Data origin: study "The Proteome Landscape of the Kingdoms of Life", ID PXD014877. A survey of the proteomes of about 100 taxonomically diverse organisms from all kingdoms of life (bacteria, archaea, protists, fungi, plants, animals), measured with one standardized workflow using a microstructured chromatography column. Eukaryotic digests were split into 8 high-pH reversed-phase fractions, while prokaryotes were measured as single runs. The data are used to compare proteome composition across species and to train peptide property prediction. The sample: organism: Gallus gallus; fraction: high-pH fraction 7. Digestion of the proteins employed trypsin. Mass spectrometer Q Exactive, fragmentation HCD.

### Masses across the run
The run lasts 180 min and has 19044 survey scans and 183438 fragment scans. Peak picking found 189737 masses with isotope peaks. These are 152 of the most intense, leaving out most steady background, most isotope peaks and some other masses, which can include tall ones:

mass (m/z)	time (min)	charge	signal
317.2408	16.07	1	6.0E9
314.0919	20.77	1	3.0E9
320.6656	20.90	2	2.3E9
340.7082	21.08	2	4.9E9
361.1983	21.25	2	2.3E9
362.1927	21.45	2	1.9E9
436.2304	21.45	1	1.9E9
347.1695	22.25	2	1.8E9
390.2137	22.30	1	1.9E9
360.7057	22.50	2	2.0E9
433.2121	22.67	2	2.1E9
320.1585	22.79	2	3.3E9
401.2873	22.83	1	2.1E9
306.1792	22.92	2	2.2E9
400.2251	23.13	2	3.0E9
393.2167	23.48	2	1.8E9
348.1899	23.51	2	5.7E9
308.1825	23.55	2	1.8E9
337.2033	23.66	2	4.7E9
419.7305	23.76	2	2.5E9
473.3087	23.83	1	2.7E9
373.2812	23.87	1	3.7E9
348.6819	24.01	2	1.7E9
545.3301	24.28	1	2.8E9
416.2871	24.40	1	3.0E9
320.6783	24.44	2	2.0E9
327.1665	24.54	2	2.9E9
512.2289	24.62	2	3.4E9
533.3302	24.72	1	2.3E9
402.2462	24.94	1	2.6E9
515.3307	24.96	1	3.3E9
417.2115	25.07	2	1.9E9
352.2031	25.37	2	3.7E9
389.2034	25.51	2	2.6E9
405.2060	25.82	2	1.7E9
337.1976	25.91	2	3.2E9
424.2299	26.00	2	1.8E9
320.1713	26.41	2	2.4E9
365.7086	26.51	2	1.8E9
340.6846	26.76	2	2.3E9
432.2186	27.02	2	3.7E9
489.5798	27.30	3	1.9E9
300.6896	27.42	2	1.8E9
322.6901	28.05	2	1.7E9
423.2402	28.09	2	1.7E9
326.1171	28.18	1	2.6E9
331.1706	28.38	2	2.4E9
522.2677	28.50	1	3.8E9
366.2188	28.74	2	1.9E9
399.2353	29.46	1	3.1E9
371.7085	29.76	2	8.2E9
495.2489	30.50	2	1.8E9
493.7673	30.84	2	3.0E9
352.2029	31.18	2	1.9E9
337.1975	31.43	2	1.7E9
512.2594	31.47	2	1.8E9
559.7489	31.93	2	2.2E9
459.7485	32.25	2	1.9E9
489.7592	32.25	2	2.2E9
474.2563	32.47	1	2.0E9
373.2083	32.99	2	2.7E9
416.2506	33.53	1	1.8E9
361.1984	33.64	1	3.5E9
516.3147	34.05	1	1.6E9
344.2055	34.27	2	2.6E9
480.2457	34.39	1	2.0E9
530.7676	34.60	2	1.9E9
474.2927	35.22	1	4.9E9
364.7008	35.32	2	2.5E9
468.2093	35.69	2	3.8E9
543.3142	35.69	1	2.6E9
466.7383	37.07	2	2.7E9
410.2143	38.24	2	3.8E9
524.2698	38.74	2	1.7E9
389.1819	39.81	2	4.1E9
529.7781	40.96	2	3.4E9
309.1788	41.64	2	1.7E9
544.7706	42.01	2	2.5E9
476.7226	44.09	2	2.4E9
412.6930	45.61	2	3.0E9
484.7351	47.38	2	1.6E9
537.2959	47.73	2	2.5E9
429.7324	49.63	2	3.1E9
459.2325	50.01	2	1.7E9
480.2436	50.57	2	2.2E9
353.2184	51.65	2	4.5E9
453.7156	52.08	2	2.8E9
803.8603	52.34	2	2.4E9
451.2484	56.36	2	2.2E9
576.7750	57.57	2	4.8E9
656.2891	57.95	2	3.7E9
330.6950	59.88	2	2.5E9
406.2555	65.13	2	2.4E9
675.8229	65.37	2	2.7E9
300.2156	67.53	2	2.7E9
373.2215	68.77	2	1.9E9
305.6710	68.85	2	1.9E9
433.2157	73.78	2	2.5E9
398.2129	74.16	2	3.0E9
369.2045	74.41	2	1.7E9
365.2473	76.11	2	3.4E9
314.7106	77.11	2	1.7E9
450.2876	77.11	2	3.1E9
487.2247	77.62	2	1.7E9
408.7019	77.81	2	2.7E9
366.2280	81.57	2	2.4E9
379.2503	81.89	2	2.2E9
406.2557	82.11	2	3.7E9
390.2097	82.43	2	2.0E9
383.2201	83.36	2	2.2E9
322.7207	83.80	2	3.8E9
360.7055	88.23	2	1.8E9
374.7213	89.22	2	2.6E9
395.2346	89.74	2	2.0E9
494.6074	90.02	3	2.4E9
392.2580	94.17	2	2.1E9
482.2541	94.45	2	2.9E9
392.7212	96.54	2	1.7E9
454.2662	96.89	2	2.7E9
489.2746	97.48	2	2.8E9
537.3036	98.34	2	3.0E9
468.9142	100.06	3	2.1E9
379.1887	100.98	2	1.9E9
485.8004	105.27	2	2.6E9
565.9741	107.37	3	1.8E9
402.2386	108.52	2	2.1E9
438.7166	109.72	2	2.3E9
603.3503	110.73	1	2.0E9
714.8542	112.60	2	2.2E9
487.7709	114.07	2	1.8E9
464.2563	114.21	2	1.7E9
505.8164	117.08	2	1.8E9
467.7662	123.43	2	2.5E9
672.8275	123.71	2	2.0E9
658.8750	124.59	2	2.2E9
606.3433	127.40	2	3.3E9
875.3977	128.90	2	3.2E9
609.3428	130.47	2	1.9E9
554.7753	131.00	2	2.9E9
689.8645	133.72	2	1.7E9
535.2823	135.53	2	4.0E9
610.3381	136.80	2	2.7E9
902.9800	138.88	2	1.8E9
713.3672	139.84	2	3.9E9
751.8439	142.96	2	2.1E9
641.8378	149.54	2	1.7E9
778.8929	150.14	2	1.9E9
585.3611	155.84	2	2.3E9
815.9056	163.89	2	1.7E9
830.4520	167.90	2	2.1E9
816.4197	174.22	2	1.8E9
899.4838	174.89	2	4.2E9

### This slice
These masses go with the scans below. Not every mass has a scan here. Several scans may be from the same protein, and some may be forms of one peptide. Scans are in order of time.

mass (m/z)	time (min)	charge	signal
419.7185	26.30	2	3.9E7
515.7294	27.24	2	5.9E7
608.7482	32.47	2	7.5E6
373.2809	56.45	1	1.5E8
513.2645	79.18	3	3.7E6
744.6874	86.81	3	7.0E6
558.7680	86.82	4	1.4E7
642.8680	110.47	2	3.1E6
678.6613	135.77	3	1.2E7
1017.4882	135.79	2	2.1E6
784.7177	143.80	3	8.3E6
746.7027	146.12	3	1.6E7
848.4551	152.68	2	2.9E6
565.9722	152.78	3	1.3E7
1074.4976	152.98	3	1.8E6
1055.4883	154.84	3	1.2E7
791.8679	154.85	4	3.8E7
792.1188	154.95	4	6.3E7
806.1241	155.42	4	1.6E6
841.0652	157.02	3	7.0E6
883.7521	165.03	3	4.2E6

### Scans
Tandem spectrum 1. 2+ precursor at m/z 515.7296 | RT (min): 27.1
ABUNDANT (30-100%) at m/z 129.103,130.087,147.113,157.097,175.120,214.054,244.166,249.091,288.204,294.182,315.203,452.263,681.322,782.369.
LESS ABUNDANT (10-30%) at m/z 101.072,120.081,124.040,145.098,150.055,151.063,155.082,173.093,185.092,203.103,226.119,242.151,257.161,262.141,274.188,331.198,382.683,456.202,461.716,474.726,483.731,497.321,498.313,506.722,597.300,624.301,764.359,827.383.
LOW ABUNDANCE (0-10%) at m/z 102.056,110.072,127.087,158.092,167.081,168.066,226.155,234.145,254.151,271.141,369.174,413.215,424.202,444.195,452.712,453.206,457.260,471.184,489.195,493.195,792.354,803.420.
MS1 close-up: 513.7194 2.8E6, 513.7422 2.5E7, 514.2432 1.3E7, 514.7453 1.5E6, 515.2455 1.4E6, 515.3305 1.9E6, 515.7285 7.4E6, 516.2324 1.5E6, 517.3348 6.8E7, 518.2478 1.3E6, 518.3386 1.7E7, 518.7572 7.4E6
Candidate sequences: {"TM(ox)TGSNEFK": "very high"}
Source protein: Mitotic checkpoint protein BUB3 (BUB3, A0A1L1RRQ2)
Annotated peaks: 147.11 = y1 | 294.18 = y2 | 624.30 = y5 | 681.32 = y6 | 782.37 = y7 | 249.09 = b2 | 129.10 = y1-H2O | 130.09 = y1-NH3 | 764.36 = y7-H2O | 382.68 = y7-H2O++ | 456.20 = y8-H2O++ | 185.09 = b2-CH4SO | 483.73 = precursor-CH4SO++ | 506.72 = precursor-H2O++ | 102.06 = immonium E | 120.08 = immonium F

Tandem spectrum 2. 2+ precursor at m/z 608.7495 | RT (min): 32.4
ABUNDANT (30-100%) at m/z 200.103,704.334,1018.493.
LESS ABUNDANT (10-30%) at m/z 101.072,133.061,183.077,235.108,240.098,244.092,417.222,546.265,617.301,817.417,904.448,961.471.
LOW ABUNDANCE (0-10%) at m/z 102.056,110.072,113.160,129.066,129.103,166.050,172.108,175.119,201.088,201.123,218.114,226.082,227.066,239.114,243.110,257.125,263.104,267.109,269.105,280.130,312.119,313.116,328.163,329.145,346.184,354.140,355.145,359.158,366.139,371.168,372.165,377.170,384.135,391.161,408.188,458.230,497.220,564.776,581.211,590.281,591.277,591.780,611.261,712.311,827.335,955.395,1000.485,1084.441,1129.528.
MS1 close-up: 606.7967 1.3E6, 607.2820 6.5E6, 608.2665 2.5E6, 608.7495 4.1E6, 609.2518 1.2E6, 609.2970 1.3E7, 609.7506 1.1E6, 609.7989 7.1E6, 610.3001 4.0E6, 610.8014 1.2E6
Candidate sequences: {"MHDLNTDQEN": "high"}
Source protein: Mitotic checkpoint protein BUB3 (BUB3, A0A1L1RRQ2)
Annotated peaks: 133.06 = y1 | 269.11 = b2 | 384.14 = b3 | 497.22 = b4 | 611.26 = b5 | 712.31 = b6 | 827.34 = b7 | 955.40 = b8 | 1084.44 = b9 | 244.09 = y2-H2O | 101.07 = immonium Q | 102.06 = immonium E | 110.07 = immonium H

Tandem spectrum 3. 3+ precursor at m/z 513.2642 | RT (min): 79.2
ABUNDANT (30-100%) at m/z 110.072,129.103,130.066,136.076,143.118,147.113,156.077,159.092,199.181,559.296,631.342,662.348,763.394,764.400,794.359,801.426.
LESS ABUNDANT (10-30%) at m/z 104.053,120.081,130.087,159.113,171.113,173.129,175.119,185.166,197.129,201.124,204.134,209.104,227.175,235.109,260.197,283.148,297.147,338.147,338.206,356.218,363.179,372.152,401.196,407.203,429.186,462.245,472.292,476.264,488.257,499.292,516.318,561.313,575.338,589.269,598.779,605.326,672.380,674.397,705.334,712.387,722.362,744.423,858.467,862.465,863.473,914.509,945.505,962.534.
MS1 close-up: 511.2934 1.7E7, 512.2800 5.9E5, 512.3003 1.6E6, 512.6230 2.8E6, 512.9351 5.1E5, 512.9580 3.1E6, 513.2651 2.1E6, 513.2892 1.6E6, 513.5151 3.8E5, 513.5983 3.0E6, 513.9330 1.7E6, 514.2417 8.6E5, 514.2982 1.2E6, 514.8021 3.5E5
Candidate sequences: {"PTHAWSGGLDQQLK": "very high"}
Source protein: Mitotic checkpoint protein BUB3 (BUB3, A0A1L1RRQ2)
Annotated peaks: 147.11 = y1 | 260.20 = y2 | 516.32 = y4 | 631.34 = y5 | 744.42 = y6 | 858.47 = y8 | 945.51 = y9 | 407.20 = b4 | 297.15 = b5++ | 794.36 = b8 | 129.10 = y1-H2O | 130.09 = y1-NH3 | 499.29 = y4-NH3 | 171.11 = a2 | 372.15 = internal DQQ | 110.07 = immonium H | 159.09 = immonium W

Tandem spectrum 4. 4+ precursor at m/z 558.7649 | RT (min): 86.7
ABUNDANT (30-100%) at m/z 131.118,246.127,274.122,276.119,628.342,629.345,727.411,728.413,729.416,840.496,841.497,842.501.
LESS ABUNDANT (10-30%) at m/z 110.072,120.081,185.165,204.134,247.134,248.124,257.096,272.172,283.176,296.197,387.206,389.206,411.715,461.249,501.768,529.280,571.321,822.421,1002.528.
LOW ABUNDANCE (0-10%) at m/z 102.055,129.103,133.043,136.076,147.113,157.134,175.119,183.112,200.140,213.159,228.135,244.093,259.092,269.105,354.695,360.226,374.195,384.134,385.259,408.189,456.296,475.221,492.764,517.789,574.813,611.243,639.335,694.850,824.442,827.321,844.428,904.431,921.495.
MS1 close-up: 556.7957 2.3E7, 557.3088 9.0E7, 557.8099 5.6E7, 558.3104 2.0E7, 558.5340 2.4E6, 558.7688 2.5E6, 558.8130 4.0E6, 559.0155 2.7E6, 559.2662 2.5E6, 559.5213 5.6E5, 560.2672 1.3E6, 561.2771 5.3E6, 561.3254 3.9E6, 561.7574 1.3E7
Candidate sequences: {"MHDLNTDQENLVGGHDAPIR": "high"}
Source protein: Mitotic checkpoint protein BUB3 (BUB3, A0A1L1RRQ2)
Annotated peaks: 175.12 = y1 | 385.26 = y3 | 456.30 = y4 | 571.32 = y5 | 354.70 = y6++ | 822.42 = y8 | 411.72 = y8++ | 921.50 = y9 | 461.25 = y9++ | 517.79 = y10++ | 574.81 = y11++ | 639.34 = y12++ | 269.11 = b2 | 384.13 = b3 | 374.20 = y7-H2O++ | 694.85 = y13-NH3++ | 102.06 = immonium E | 110.07 = immonium H
Likely also present: IC(cam)IVGPNGVGK, charge 2, m/z 557.31; its peaks: 147.11 = y1 | 204.13 = y2 | 274.12 = b2 | 360.23 = y4 | 387.21 = b3 | 628.34 = y7 | 727.41 = y8 | 840.50 = y9

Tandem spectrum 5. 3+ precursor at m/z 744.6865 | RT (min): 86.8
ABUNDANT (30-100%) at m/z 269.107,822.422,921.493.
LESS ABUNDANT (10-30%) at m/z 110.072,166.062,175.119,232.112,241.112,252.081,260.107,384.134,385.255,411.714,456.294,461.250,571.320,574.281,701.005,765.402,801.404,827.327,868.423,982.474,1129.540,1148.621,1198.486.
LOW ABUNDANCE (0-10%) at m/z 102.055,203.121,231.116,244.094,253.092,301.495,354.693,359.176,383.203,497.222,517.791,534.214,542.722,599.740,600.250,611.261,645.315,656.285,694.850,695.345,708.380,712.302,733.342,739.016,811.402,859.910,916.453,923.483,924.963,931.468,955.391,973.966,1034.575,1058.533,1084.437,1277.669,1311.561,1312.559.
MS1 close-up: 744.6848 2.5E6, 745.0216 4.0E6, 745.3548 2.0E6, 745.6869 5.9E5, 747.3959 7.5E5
Same neutral mass as scan 4, in a different charge state and at about the same time. Shared peaks include that scan's y4, y5, y6++, y8, y8++, y9, y9++ and y10++.
Candidate sequences: {"MHDLNTDQENLVGGHDAPIR": "very high"}
Source protein: Mitotic checkpoint protein BUB3 (BUB3, A0A1L1RRQ2)
Annotated peaks: 175.12 = y1 | 385.26 = y3 | 456.29 = y4 | 571.32 = y5 | 708.38 = y6 | 354.69 = y6++ | 765.40 = y7 | 383.20 = y7++ | 822.42 = y8 | 411.71 = y8++ | 921.49 = y9 | 461.25 = y9++ | 1034.58 = y10 | 517.79 = y10++ | 1148.62 = y11 | 1277.67 = y12 | 811.40 = y15++ | 868.42 = y16++ | 924.96 = y17++ | 982.47 = y18++ | 701.01 = y19+++ | 269.11 = b2 | 384.13 = b3 | 497.22 = b4 | 611.26 = b5 | 712.30 = b6 | 955.39 = b8 | 1084.44 = b9 | 542.72 = b9++ | 1198.49 = b10 | 599.74 = b10++ | 1311.56 = b11 | 656.29 = b11++ | 694.85 = y13-NH3++ | 859.91 = y16-NH3++ | 916.45 = y17-NH3++ | 973.97 = y18-NH3++ | 534.21 = b9-NH3++ | 241.11 = a2 | 739.02 = precursor-NH3+++ | 244.09 = internal DQ | 253.09 = internal HD | 102.06 = immonium E | 110.07 = immonium H | 1312.56 = b11 isotope

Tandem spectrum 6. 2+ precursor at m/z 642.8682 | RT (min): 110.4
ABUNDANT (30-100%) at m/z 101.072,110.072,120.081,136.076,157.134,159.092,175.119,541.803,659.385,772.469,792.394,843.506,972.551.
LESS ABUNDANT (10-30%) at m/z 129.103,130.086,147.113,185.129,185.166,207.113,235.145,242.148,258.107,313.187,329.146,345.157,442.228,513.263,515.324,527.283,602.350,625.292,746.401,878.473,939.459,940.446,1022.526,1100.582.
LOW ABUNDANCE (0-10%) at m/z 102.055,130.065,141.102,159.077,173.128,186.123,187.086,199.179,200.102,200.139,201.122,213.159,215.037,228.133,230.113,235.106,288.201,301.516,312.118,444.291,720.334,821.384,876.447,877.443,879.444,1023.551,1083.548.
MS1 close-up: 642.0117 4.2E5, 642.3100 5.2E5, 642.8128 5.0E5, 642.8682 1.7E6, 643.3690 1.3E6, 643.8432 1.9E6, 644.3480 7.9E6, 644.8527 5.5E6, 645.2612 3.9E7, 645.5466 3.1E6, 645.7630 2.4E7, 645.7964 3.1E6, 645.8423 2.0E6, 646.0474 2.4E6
Candidate sequences: {"ALQEALGSAGVLR": "very high"}
Source protein: DNA polymerase gamma 2, accessory subunit (POLG2, A0A8V1AE98)
Annotated peaks: 175.12 = y1 | 288.20 = y2 | 444.29 = y4 | 515.32 = y5 | 602.35 = y6 | 659.39 = y7 | 772.47 = y8 | 843.51 = y9 | 972.55 = y10 | 185.13 = b2 | 313.19 = b3 | 442.23 = b4 | 513.26 = b5 | 541.80 = y11-H2O++ | 157.13 = a2 | 228.13 = internal AGV | 242.15 = internal ALG | 329.15 = internal QEA | 101.07 = immonium Q | 102.06 = immonium E

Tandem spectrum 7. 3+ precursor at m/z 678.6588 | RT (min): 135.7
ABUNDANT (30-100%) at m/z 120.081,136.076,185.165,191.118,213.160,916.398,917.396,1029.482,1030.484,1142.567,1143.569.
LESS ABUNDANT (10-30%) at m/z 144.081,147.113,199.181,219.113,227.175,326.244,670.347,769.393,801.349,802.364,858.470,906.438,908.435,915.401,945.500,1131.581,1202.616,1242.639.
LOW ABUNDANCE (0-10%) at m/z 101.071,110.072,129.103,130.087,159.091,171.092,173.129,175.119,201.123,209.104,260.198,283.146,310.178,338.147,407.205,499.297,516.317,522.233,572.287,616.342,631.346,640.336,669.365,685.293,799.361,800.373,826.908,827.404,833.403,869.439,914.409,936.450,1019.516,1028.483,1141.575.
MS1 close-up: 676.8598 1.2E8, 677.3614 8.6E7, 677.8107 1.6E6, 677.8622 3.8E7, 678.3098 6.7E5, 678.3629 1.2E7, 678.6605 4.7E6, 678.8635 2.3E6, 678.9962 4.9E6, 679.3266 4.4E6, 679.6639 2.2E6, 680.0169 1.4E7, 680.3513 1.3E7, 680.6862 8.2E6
Against scan 3, this peptide measures about 496.18 Da heavier. Recurring here: scan 3's y1, y2, y4, y5, y8 and y9.
Candidate sequences: {"AFYDPTHAWSGGLDQQLK": "very high"}
Source protein: Mitotic checkpoint protein BUB3 (BUB3, A0A1L1RRQ2)
Annotated peaks: 147.11 = y1 | 260.20 = y2 | 516.32 = y4 | 631.35 = y5 | 858.47 = y8 | 945.50 = y9 | 1131.58 = y10 | 1202.62 = y11 | 670.35 = y12++ | 769.39 = y14++ | 826.91 = y15++ | 908.44 = y16++ | 219.11 = b2 | 129.10 = y1-H2O | 130.09 = y1-NH3 | 191.12 = a2 | 407.21 = internal PTHA | 101.07 = immonium Q | 110.07 = immonium H | 120.08 = immonium F | 136.08 = immonium Y | 159.09 = immonium W | 827.40 = y15++ isotope

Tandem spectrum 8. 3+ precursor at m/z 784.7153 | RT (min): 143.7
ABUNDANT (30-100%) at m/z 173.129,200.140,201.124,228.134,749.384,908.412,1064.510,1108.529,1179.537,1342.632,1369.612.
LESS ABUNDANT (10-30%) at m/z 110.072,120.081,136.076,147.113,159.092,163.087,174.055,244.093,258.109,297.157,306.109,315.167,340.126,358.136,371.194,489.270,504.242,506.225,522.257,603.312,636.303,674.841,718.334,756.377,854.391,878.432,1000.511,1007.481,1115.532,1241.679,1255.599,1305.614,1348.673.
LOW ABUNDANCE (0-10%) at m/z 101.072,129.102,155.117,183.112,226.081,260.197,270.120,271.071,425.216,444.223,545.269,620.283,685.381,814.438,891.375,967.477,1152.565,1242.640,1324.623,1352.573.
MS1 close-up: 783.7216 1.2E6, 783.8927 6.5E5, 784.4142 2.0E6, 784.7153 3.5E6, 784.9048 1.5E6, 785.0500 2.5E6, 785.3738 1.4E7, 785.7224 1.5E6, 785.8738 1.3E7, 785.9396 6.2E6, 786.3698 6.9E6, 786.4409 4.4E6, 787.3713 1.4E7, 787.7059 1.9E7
Candidate sequences: {"ENNIEQIYPVNAISFHNVHN": "high"}
Source protein: Mitotic checkpoint protein BUB3 (BUB3, A0A1L1RRQ2)
Annotated peaks: 270.12 = y2 | 620.28 = y5 | 854.39 = y7 | 967.48 = y8 | 1152.57 = y10 | 1348.67 = y12 | 674.84 = y12++ | 756.38 = y13++ | 244.09 = b2 | 358.14 = b3 | 226.08 = b2-H2O | 340.13 = b3-H2O | 101.07 = immonium Q | 110.07 = immonium H | 120.08 = immonium F | 136.08 = immonium Y

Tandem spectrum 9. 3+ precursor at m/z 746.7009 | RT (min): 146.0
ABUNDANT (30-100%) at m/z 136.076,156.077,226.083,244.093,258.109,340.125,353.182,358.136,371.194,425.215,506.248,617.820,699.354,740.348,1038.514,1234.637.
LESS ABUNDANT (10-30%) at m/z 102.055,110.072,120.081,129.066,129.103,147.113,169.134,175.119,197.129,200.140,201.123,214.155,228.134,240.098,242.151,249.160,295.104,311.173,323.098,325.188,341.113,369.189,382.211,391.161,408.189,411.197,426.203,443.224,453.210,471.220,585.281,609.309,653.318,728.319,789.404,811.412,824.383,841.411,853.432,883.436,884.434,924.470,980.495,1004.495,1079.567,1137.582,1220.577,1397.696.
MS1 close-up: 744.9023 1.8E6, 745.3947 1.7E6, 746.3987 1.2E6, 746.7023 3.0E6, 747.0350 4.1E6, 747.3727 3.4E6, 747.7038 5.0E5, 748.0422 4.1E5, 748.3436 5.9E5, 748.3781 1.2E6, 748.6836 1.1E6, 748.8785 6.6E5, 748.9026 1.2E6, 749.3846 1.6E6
Relative to scan 8, the neutral mass is about 114.04 Da lighter. Recurring here: that scan's b2 and b3. Moved by the same mass: that scan's y2 to 156.08 (y1 here), y5 to 506.25 (y4 here), y7 to 740.35 (y6 here), y8 to 853.43 (y7 here), y10 to 1038.51 (y9 here).
Candidate sequences: {"ENNIEQIYPVNAISFHNVH": "very high"}
Source protein: Mitotic checkpoint protein BUB3 (BUB3, A0A1L1RRQ2)
Annotated peaks: 156.08 = y1 | 369.19 = y3 | 506.25 = y4 | 653.32 = y5 | 740.35 = y6 | 853.43 = y7 | 924.47 = y8 | 1038.51 = y9 | 1137.58 = y10 | 1234.64 = y11 | 617.82 = y11++ | 1397.70 = y12 | 699.35 = y12++ | 244.09 = b2 | 358.14 = b3 | 471.22 = b4 | 728.32 = b6 | 841.41 = b7 | 609.31 = y11-NH3++ | 811.41 = y14-NH3++ | 226.08 = b2-H2O | 340.13 = b3-H2O | 341.11 = b3-NH3 | 453.21 = b4-H2O | 824.38 = b7-NH3 | 102.06 = a1 | 443.22 = a4 | 169.13 = internal PV-CO | 197.13 = internal PV | 200.14 = internal NI-CO | 201.12 = internal IS | 214.16 = internal QI-CO | 228.13 = internal NI | 240.10 = internal EQ-H2O | 242.15 = internal QI | 258.11 = internal EQ | 311.17 = internal PVN | 353.18 = internal IEQ-H2O | 371.19 = internal IEQ | 382.21 = internal PVNA | 110.07 = immonium H | 120.08 = immonium F | 136.08 = immonium Y

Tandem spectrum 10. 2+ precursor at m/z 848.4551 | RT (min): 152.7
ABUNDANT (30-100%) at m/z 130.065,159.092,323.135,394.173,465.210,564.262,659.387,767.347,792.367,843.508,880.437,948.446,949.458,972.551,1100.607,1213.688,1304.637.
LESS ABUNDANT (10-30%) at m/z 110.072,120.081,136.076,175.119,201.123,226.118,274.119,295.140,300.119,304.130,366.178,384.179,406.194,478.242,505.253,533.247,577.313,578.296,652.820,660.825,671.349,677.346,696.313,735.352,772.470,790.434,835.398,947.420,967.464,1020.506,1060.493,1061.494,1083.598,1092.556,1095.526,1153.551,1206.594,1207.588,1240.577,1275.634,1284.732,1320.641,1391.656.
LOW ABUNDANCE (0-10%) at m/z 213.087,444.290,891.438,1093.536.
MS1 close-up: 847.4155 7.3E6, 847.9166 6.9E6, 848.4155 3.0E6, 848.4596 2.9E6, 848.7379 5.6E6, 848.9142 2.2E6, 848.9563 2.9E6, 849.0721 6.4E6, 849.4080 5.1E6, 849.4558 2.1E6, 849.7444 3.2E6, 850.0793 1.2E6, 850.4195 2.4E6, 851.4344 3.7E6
Against scan 6, this peptide measures about 411.17 Da heavier. Shared peaks include that scan's y1, y4, y7, y8, y9 and y10.
Candidate sequences: {"EPGGAALQEALGSAGVLR": "very high"}
Source protein: DNA polymerase gamma 2, accessory subunit (POLG2, A0A8V1AE98)
Annotated peaks: 175.12 = y1 | 444.29 = y4 | 659.39 = y7 | 772.47 = y8 | 843.51 = y9 | 972.55 = y10 | 1100.61 = y11 | 1213.69 = y12 | 1284.73 = y13 | 323.14 = b4-H2O | 394.17 = b5-H2O | 465.21 = b6-H2O | 578.30 = b7-H2O | 835.40 = b9-H2O | 1020.51 = b11-NH3

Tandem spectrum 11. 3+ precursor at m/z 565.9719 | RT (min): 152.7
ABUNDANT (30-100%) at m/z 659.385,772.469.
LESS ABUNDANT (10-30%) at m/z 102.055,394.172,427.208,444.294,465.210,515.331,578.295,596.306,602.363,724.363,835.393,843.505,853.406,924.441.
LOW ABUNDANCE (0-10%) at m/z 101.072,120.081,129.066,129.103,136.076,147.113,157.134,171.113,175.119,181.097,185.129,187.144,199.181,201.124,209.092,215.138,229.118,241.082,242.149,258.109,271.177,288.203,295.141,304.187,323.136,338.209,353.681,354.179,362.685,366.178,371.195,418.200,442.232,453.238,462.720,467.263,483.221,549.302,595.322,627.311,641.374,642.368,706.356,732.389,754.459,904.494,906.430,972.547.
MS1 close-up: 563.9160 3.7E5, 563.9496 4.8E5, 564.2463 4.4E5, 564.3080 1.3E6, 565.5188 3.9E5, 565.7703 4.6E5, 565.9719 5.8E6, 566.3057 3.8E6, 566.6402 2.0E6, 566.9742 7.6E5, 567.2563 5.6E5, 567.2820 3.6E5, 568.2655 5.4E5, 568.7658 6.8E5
Same neutral mass as scan 10, at another charge and at about the same time. The peaks in common include scan 10's y1, y4, y7, y8, y9 and y10.
Candidate sequences: {"EPGGAALQEALGSAGVLR": "very high"}
Source protein: DNA polymerase gamma 2, accessory subunit (POLG2, A0A8V1AE98)
Annotated peaks: 175.12 = y1 | 288.20 = y2 | 444.29 = y4 | 515.33 = y5 | 602.36 = y6 | 659.39 = y7 | 772.47 = y8 | 843.51 = y9 | 972.55 = y10 | 483.22 = b6 | 596.31 = b7 | 724.36 = b8 | 853.41 = b9 | 924.44 = b10 | 271.18 = y2-NH3 | 641.37 = y7-H2O | 754.46 = y8-H2O | 209.09 = b2-H2O | 323.14 = b4-H2O | 394.17 = b5-H2O | 465.21 = b6-H2O | 578.30 = b7-H2O | 706.36 = b8-H2O | 835.39 = b9-H2O | 906.43 = b10-H2O | 102.06 = a1 | 129.07 = internal GA | 157.13 = internal AL-CO | 171.11 = internal LG | 185.13 = internal AL | 242.15 = internal LQ | 258.11 = internal QE | 354.18 = internal PGGAA | 371.20 = internal LQE | 442.23 = internal ALQE | 467.26 = internal PGGAAL | 101.07 = immonium Q

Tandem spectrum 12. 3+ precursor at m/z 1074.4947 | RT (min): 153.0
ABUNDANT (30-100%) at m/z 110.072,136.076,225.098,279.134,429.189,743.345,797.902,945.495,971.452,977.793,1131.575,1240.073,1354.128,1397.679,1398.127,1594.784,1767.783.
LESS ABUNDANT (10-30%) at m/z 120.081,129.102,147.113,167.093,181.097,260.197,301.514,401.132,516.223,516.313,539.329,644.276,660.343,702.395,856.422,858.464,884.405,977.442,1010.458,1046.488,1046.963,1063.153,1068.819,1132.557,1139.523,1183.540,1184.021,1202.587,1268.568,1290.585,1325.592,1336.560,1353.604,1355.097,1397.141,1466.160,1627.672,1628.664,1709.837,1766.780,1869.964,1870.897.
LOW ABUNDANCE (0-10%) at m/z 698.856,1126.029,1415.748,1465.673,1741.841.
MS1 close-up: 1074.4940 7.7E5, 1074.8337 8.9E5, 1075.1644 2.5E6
Compared with scan 7, this peptide measures about 1187.51 Da heavier. Shared peaks include that scan's y1, y2, y4, y8, y9 and y10.
Candidate sequences: {"YQHSGAVLDC(cam)AFYDPTH(cam)AWSGGLDQQLK": "moderate"}
Source protein: Mitotic checkpoint protein BUB3 (BUB3, A0A1L1RRQ2), if the peptide is right
Annotated peaks: 147.11 = y1 | 260.20 = y2 | 516.31 = y4 | 858.46 = y8 | 945.50 = y9 | 1131.58 = y10 | 698.86 = y12++ | 1594.78 = y14 | 797.90 = y14++ | 1709.84 = y15 | 1126.03 = y19++ | 1183.54 = y20++ | 1240.07 = y21++ | 1397.14 = y25++ | 1465.67 = y26++ | 429.19 = b3 | 516.22 = b4 | 644.28 = b6 | 743.35 = b7 | 856.42 = b8 | 971.45 = b9 | 1627.67 = b14 | 1353.60 = b24++ | 129.10 = y1-H2O | 1068.82 = precursor-NH3+++ | 225.10 = internal HS | 110.07 = immonium H | 120.08 = immonium F | 136.08 = immonium Y | 1628.66 = b14 isotope

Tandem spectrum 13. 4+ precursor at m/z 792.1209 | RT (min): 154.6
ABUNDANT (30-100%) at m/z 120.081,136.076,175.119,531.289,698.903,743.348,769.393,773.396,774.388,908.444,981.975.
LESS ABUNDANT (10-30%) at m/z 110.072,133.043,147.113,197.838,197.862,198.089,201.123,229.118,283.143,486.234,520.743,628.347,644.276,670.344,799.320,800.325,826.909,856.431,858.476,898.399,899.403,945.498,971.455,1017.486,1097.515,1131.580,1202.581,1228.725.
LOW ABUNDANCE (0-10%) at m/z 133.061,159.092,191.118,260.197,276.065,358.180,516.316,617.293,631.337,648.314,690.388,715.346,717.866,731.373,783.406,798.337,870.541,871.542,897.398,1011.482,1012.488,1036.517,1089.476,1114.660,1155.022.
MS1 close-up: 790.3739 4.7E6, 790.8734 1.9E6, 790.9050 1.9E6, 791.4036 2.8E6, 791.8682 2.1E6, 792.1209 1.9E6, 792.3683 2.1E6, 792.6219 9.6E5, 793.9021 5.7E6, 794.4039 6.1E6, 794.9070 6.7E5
Candidate sequences: {"YQHSGAVLDC(cam)AFYDPTHAWSGGLDQQLK at M+1": "very high"}
Source protein: Mitotic checkpoint protein BUB3 (BUB3, A0A1L1RRQ2)
Annotated peaks: 147.11 = y1 | 260.20 = y2 | 516.32 = y4 | 631.34 = y5 | 858.48 = y8 | 945.50 = y9 | 1131.58 = y10 | 670.34 = y12++ | 769.39 = y14++ | 826.91 = y15++ | 908.44 = y16++ | 981.98 = y17++ | 1017.49 = y18++ | 1097.52 = y19++ | 1155.02 = y20++ | 644.28 = b6 | 743.35 = b7 | 856.43 = b8 | 971.46 = b9 | 486.23 = b9++ | 201.12 = internal LD-CO | 229.12 = internal LD | 276.07 = internal DC(cam) | 110.07 = immonium H | 120.08 = immonium F | 133.04 = immonium C(cam) | 136.08 = immonium Y | 159.09 = immonium W

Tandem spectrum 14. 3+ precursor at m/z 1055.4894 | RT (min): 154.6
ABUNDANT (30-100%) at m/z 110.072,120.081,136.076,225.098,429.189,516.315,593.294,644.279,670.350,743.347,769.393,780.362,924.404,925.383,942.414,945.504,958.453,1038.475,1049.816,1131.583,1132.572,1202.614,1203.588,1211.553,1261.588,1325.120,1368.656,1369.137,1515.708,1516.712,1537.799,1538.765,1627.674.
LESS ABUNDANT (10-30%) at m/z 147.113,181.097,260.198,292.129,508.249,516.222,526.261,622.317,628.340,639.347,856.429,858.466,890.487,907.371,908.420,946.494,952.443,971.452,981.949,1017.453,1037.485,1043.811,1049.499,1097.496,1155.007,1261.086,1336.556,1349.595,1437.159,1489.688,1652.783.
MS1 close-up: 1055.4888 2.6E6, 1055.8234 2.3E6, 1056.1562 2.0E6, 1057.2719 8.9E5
Relative to scan 7, this peptide measures about 1130.49 Da heavier. Recurring here: scan 7's y4, y8, y9, y10, y11, y12++, y14++ and y16++. Shifted by that mass: scan 7's b2 to 1349.60 (b12 here).
Candidate sequences: {"YQHSGAVLDC(cam)AFYDPTHAWSGGLDQQLK": "very high"}
Source protein: Mitotic checkpoint protein BUB3 (BUB3, A0A1L1RRQ2)
Annotated peaks: 147.11 = y1 | 260.20 = y2 | 516.32 = y4 | 858.47 = y8 | 945.50 = y9 | 1131.58 = y10 | 1202.61 = y11 | 670.35 = y12++ | 1537.80 = y14 | 769.39 = y14++ | 1652.78 = y15 | 908.42 = y16++ | 1097.50 = y19++ | 1155.01 = y20++ | 1211.55 = y21++ | 1261.09 = y22++ | 1325.12 = y24++ | 1368.66 = y25++ | 1437.16 = y26++ | 958.45 = y26+++ | 292.13 = b2 | 429.19 = b3 | 516.22 = b4 | 644.28 = b6 | 743.35 = b7 | 856.43 = b8 | 971.45 = b9 | 1349.60 = b12 | 1627.67 = b14 | 1017.45 = b18++ | 593.29 = y11-NH3++ | 1049.50 = precursor-H2O+++ | 1049.82 = precursor-NH3+++ | 225.10 = internal HS | 110.07 = immonium H | 120.08 = immonium F | 136.08 = immonium Y | 1261.59 = y22++ isotope

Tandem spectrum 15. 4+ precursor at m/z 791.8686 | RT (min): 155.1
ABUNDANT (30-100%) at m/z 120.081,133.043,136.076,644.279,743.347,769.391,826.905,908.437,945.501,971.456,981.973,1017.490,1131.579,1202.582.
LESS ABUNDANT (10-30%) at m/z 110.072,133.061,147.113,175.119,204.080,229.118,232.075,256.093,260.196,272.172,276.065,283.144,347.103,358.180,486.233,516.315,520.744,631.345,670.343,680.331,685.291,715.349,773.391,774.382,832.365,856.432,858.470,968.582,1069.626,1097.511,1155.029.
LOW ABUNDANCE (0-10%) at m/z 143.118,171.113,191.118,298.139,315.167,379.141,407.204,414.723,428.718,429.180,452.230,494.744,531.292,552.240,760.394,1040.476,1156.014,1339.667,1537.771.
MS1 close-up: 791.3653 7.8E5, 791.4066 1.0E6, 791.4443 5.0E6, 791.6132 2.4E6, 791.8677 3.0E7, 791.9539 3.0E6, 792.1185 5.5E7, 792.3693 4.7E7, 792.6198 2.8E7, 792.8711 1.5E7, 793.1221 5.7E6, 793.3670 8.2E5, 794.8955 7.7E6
The same neutral mass as scan 14, in a different charge state and at about the same time. The peaks in common include that scan's y9, y10, y12++, y14, y14++, y16++, y19++ and y20++.
Candidate sequences: {"YQHSGAVLDC(cam)AFYDPTHAWSGGLDQQLK": "very high"}
Source protein: Mitotic checkpoint protein BUB3 (BUB3, A0A1L1RRQ2)
Annotated peaks: 147.11 = y1 | 260.20 = y2 | 516.32 = y4 | 631.35 = y5 | 858.47 = y8 | 945.50 = y9 | 1131.58 = y10 | 1339.67 = y12 | 670.34 = y12++ | 1537.77 = y14 | 769.39 = y14++ | 826.91 = y15++ | 908.44 = y16++ | 981.97 = y17++ | 1017.49 = y18++ | 1097.51 = y19++ | 1155.03 = y20++ | 644.28 = b6 | 743.35 = b7 | 856.43 = b8 | 428.72 = b8++ | 971.46 = b9 | 486.23 = b9++ | 715.35 = a7 | 143.12 = internal AV-CO | 171.11 = internal AV | 204.08 = internal C(cam)A-CO | 229.12 = internal LD | 232.08 = internal C(cam)A | 276.07 = internal DC(cam) | 315.17 = internal SGAV | 347.10 = internal DC(cam)A | 379.14 = internal C(cam)AF | 407.20 = internal PTHA | 110.07 = immonium H | 120.08 = immonium F | 133.04 = immonium C(cam) | 136.08 = immonium Y

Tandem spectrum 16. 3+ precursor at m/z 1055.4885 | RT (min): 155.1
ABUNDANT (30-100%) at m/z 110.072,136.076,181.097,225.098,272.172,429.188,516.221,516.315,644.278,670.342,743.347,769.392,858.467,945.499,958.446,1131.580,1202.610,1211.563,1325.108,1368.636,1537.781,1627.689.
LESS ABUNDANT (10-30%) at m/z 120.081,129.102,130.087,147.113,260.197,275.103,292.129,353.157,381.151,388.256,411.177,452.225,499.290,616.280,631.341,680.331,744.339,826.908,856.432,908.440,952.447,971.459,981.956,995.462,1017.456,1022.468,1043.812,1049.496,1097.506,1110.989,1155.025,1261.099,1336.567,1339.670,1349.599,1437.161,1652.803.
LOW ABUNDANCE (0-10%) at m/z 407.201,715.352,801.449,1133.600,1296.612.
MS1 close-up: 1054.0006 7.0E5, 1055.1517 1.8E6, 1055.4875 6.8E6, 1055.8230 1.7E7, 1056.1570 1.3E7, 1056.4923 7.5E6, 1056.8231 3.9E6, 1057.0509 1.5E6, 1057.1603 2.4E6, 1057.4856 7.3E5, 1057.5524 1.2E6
Same neutral mass as scan 15, in a different charge state and at about the same time. Recurring here: that scan's y12, y12++, y14, y14++, y15++, y16++, y19++ and y20++.
Candidate sequences: {"YQHSGAVLDC(cam)AFYDPTHAWSGGLDQQLK": "very high"}
Source protein: Mitotic checkpoint protein BUB3 (BUB3, A0A1L1RRQ2)
Annotated peaks: 147.11 = y1 | 260.20 = y2 | 388.26 = y3 | 516.32 = y4 | 631.34 = y5 | 801.45 = y7 | 858.47 = y8 | 945.50 = y9 | 1131.58 = y10 | 1202.61 = y11 | 1339.67 = y12 | 670.34 = y12++ | 1537.78 = y14 | 769.39 = y14++ | 1652.80 = y15 | 826.91 = y15++ | 908.44 = y16++ | 1097.51 = y19++ | 1155.03 = y20++ | 1211.56 = y21++ | 1261.10 = y22++ | 1296.61 = y23++ | 1368.64 = y25++ | 1437.16 = y26++ | 958.45 = y26+++ | 292.13 = b2 | 429.19 = b3 | 516.22 = b4 | 644.28 = b6 | 743.35 = b7 | 856.43 = b8 | 971.46 = b9 | 1349.60 = b12 | 1627.69 = b14 | 129.10 = y1-H2O | 130.09 = y1-NH3 | 499.29 = y4-NH3 | 275.10 = b2-NH3 | 411.18 = b3-H2O | 616.28 = a6 | 715.35 = a7 | 1049.50 = precursor-H2O+++ | 225.10 = internal HS | 353.16 = internal QHS | 407.20 = internal PTHA | 110.07 = immonium H | 120.08 = immonium F | 136.08 = immonium Y

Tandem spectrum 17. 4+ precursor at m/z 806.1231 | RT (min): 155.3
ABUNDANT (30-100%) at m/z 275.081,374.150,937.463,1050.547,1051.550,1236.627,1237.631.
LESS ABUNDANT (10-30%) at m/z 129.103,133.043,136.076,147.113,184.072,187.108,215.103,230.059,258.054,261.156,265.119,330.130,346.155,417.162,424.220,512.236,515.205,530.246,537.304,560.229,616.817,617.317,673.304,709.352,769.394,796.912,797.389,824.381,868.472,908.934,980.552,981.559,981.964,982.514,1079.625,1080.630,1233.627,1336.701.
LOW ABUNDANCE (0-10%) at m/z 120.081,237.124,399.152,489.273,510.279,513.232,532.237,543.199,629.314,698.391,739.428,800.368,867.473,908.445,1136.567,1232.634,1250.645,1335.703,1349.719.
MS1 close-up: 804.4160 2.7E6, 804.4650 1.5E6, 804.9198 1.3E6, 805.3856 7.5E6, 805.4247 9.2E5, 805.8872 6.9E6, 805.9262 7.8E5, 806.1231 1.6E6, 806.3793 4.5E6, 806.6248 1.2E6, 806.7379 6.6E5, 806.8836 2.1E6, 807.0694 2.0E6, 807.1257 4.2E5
Candidate sequences: {"YQH(cam)SGAVLDC(cam)AFYDPTHAWSGGLDQQLK": "very low"}
Source protein: Mitotic checkpoint protein BUB3 (BUB3, A0A1L1RRQ2), if the peptide is right
Annotated peaks: 147.11 = y1 | 769.39 = y14++ | 908.45 = y16++ | 981.96 = y17++ | 800.37 = b7 | 129.10 = y1-H2O | 120.08 = immonium F | 133.04 = immonium C(cam) | 136.08 = immonium Y

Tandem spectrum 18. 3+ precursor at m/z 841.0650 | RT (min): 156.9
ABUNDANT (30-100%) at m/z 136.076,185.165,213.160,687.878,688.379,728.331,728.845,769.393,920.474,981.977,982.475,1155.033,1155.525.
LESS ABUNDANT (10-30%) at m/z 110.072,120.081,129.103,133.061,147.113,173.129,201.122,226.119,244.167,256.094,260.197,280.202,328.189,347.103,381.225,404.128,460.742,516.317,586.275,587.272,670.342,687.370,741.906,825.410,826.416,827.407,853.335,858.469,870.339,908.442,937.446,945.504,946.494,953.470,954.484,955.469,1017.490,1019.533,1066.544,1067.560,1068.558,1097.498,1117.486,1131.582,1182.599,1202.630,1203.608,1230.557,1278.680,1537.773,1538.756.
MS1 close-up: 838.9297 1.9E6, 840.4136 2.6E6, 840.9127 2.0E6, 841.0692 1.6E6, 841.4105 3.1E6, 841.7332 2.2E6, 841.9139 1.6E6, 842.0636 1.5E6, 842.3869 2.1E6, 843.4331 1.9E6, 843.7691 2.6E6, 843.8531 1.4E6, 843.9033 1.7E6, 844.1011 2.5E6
Compared with scan 7, the neutral mass is about 487.22 Da heavier. The peaks in common include scan 7's y4, y8, y9, y10, y11, y12++, y14++ and y16++.
Candidate sequences: {"VLDC(cam)AFYDPTHAWSGGLDQQLK": "very high"}
Source protein: Mitotic checkpoint protein BUB3 (BUB3, A0A1L1RRQ2)
Annotated peaks: 147.11 = y1 | 260.20 = y2 | 516.32 = y4 | 858.47 = y8 | 945.50 = y9 | 1131.58 = y10 | 1202.63 = y11 | 670.34 = y12++ | 1537.77 = y14 | 769.39 = y14++ | 908.44 = y16++ | 981.98 = y17++ | 1017.49 = y18++ | 1097.50 = y19++ | 1155.03 = y20++ | 213.16 = b2 | 328.19 = b3 | 129.10 = y1-H2O | 185.17 = a2 | 347.10 = internal DC(cam)A | 110.07 = immonium H | 120.08 = immonium F | 136.08 = immonium Y | 982.48 = y17++ isotope | 1155.53 = y20++ isotope

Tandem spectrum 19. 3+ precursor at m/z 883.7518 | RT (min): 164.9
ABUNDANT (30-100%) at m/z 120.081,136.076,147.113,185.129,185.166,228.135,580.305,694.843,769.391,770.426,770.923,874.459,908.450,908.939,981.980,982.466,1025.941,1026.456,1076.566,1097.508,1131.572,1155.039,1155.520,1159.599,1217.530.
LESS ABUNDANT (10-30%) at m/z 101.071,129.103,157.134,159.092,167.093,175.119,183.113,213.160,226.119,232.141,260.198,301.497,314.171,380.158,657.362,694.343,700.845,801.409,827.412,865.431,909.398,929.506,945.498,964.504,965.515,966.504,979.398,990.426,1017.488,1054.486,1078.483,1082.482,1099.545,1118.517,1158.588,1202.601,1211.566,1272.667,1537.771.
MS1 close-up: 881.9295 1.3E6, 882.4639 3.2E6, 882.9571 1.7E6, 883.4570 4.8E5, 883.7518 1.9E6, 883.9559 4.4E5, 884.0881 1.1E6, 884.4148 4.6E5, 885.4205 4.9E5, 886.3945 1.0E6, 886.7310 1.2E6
Relative to scan 18, the neutral mass is about 128.06 Da heavier. The peaks in common include scan 18's y10, y14, y14++, y16++, y17++, y18++, y19++ and y20++.
Candidate sequences: {"GAVLDC(cam)AFYDPTHAWSGGLDQQLK": "very high"}
Source protein: Mitotic checkpoint protein BUB3 (BUB3, A0A1L1RRQ2)
Annotated peaks: 147.11 = y1 | 260.20 = y2 | 945.50 = y9 | 1131.57 = y10 | 1202.60 = y11 | 1537.77 = y14 | 769.39 = y14++ | 908.45 = y16++ | 981.98 = y17++ | 1017.49 = y18++ | 1097.51 = y19++ | 1155.04 = y20++ | 1211.57 = y21++ | 228.14 = b3 | 129.10 = y1-H2O | 101.07 = a2 | 120.08 = immonium F | 136.08 = immonium Y | 159.09 = immonium W

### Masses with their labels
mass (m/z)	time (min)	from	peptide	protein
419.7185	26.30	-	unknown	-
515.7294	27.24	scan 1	TM(ox)TGSNEFK	BUB3
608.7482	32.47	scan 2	MHDLNTDQEN	BUB3
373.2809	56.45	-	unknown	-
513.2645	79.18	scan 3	PTHAWSGGLDQQLK	BUB3
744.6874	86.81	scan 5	MHDLNTDQENLVGGHDAPIR	BUB3
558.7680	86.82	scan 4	MHDLNTDQENLVGGHDAPIR	BUB3
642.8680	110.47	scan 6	ALQEALGSAGVLR	POLG2
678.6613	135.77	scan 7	AFYDPTHAWSGGLDQQLK	BUB3
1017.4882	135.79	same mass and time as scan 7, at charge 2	AFYDPTHAWSGGLDQQLK	BUB3
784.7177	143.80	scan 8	ENNIEQIYPVNAISFHNVHN	BUB3
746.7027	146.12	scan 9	ENNIEQIYPVNAISFHNVH	BUB3
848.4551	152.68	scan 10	EPGGAALQEALGSAGVLR	POLG2
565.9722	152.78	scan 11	EPGGAALQEALGSAGVLR	POLG2
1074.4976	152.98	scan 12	YQHSGAVLDC(cam)AFYDPTH(cam)AWSGGLDQQLK (uncertain)	BUB3, if the peptide is right
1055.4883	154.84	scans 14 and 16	YQHSGAVLDC(cam)AFYDPTHAWSGGLDQQLK	BUB3
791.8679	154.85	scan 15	YQHSGAVLDC(cam)AFYDPTHAWSGGLDQQLK	BUB3
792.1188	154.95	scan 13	YQHSGAVLDC(cam)AFYDPTHAWSGGLDQQLK at M+1	BUB3
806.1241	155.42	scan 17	YQH(cam)SGAVLDC(cam)AFYDPTHAWSGGLDQQLK (only a guess)	BUB3, if the peptide is right
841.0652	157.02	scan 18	VLDC(cam)AFYDPTHAWSGGLDQQLK	BUB3
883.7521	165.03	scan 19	GAVLDC(cam)AFYDPTHAWSGGLDQQLK	BUB3

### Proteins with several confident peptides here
- Scans 1, 2, 3, 4, 5, 7, 8, 9, 13, 14, 15, 16, 18 and 19: 10 peptides of Mitotic checkpoint protein BUB3 (BUB3, A0A1L1RRQ2). These scans cover residues 66-74, 119-166 and 294-313 of its 392 residues. Scans 12 and 17 may belong here too.
- Scans 6, 10 and 11: 2 peptides of DNA polymerase gamma 2, accessory subunit (POLG2, A0A8V1AE98). These scans cover residues 144-161 of its 477 residues.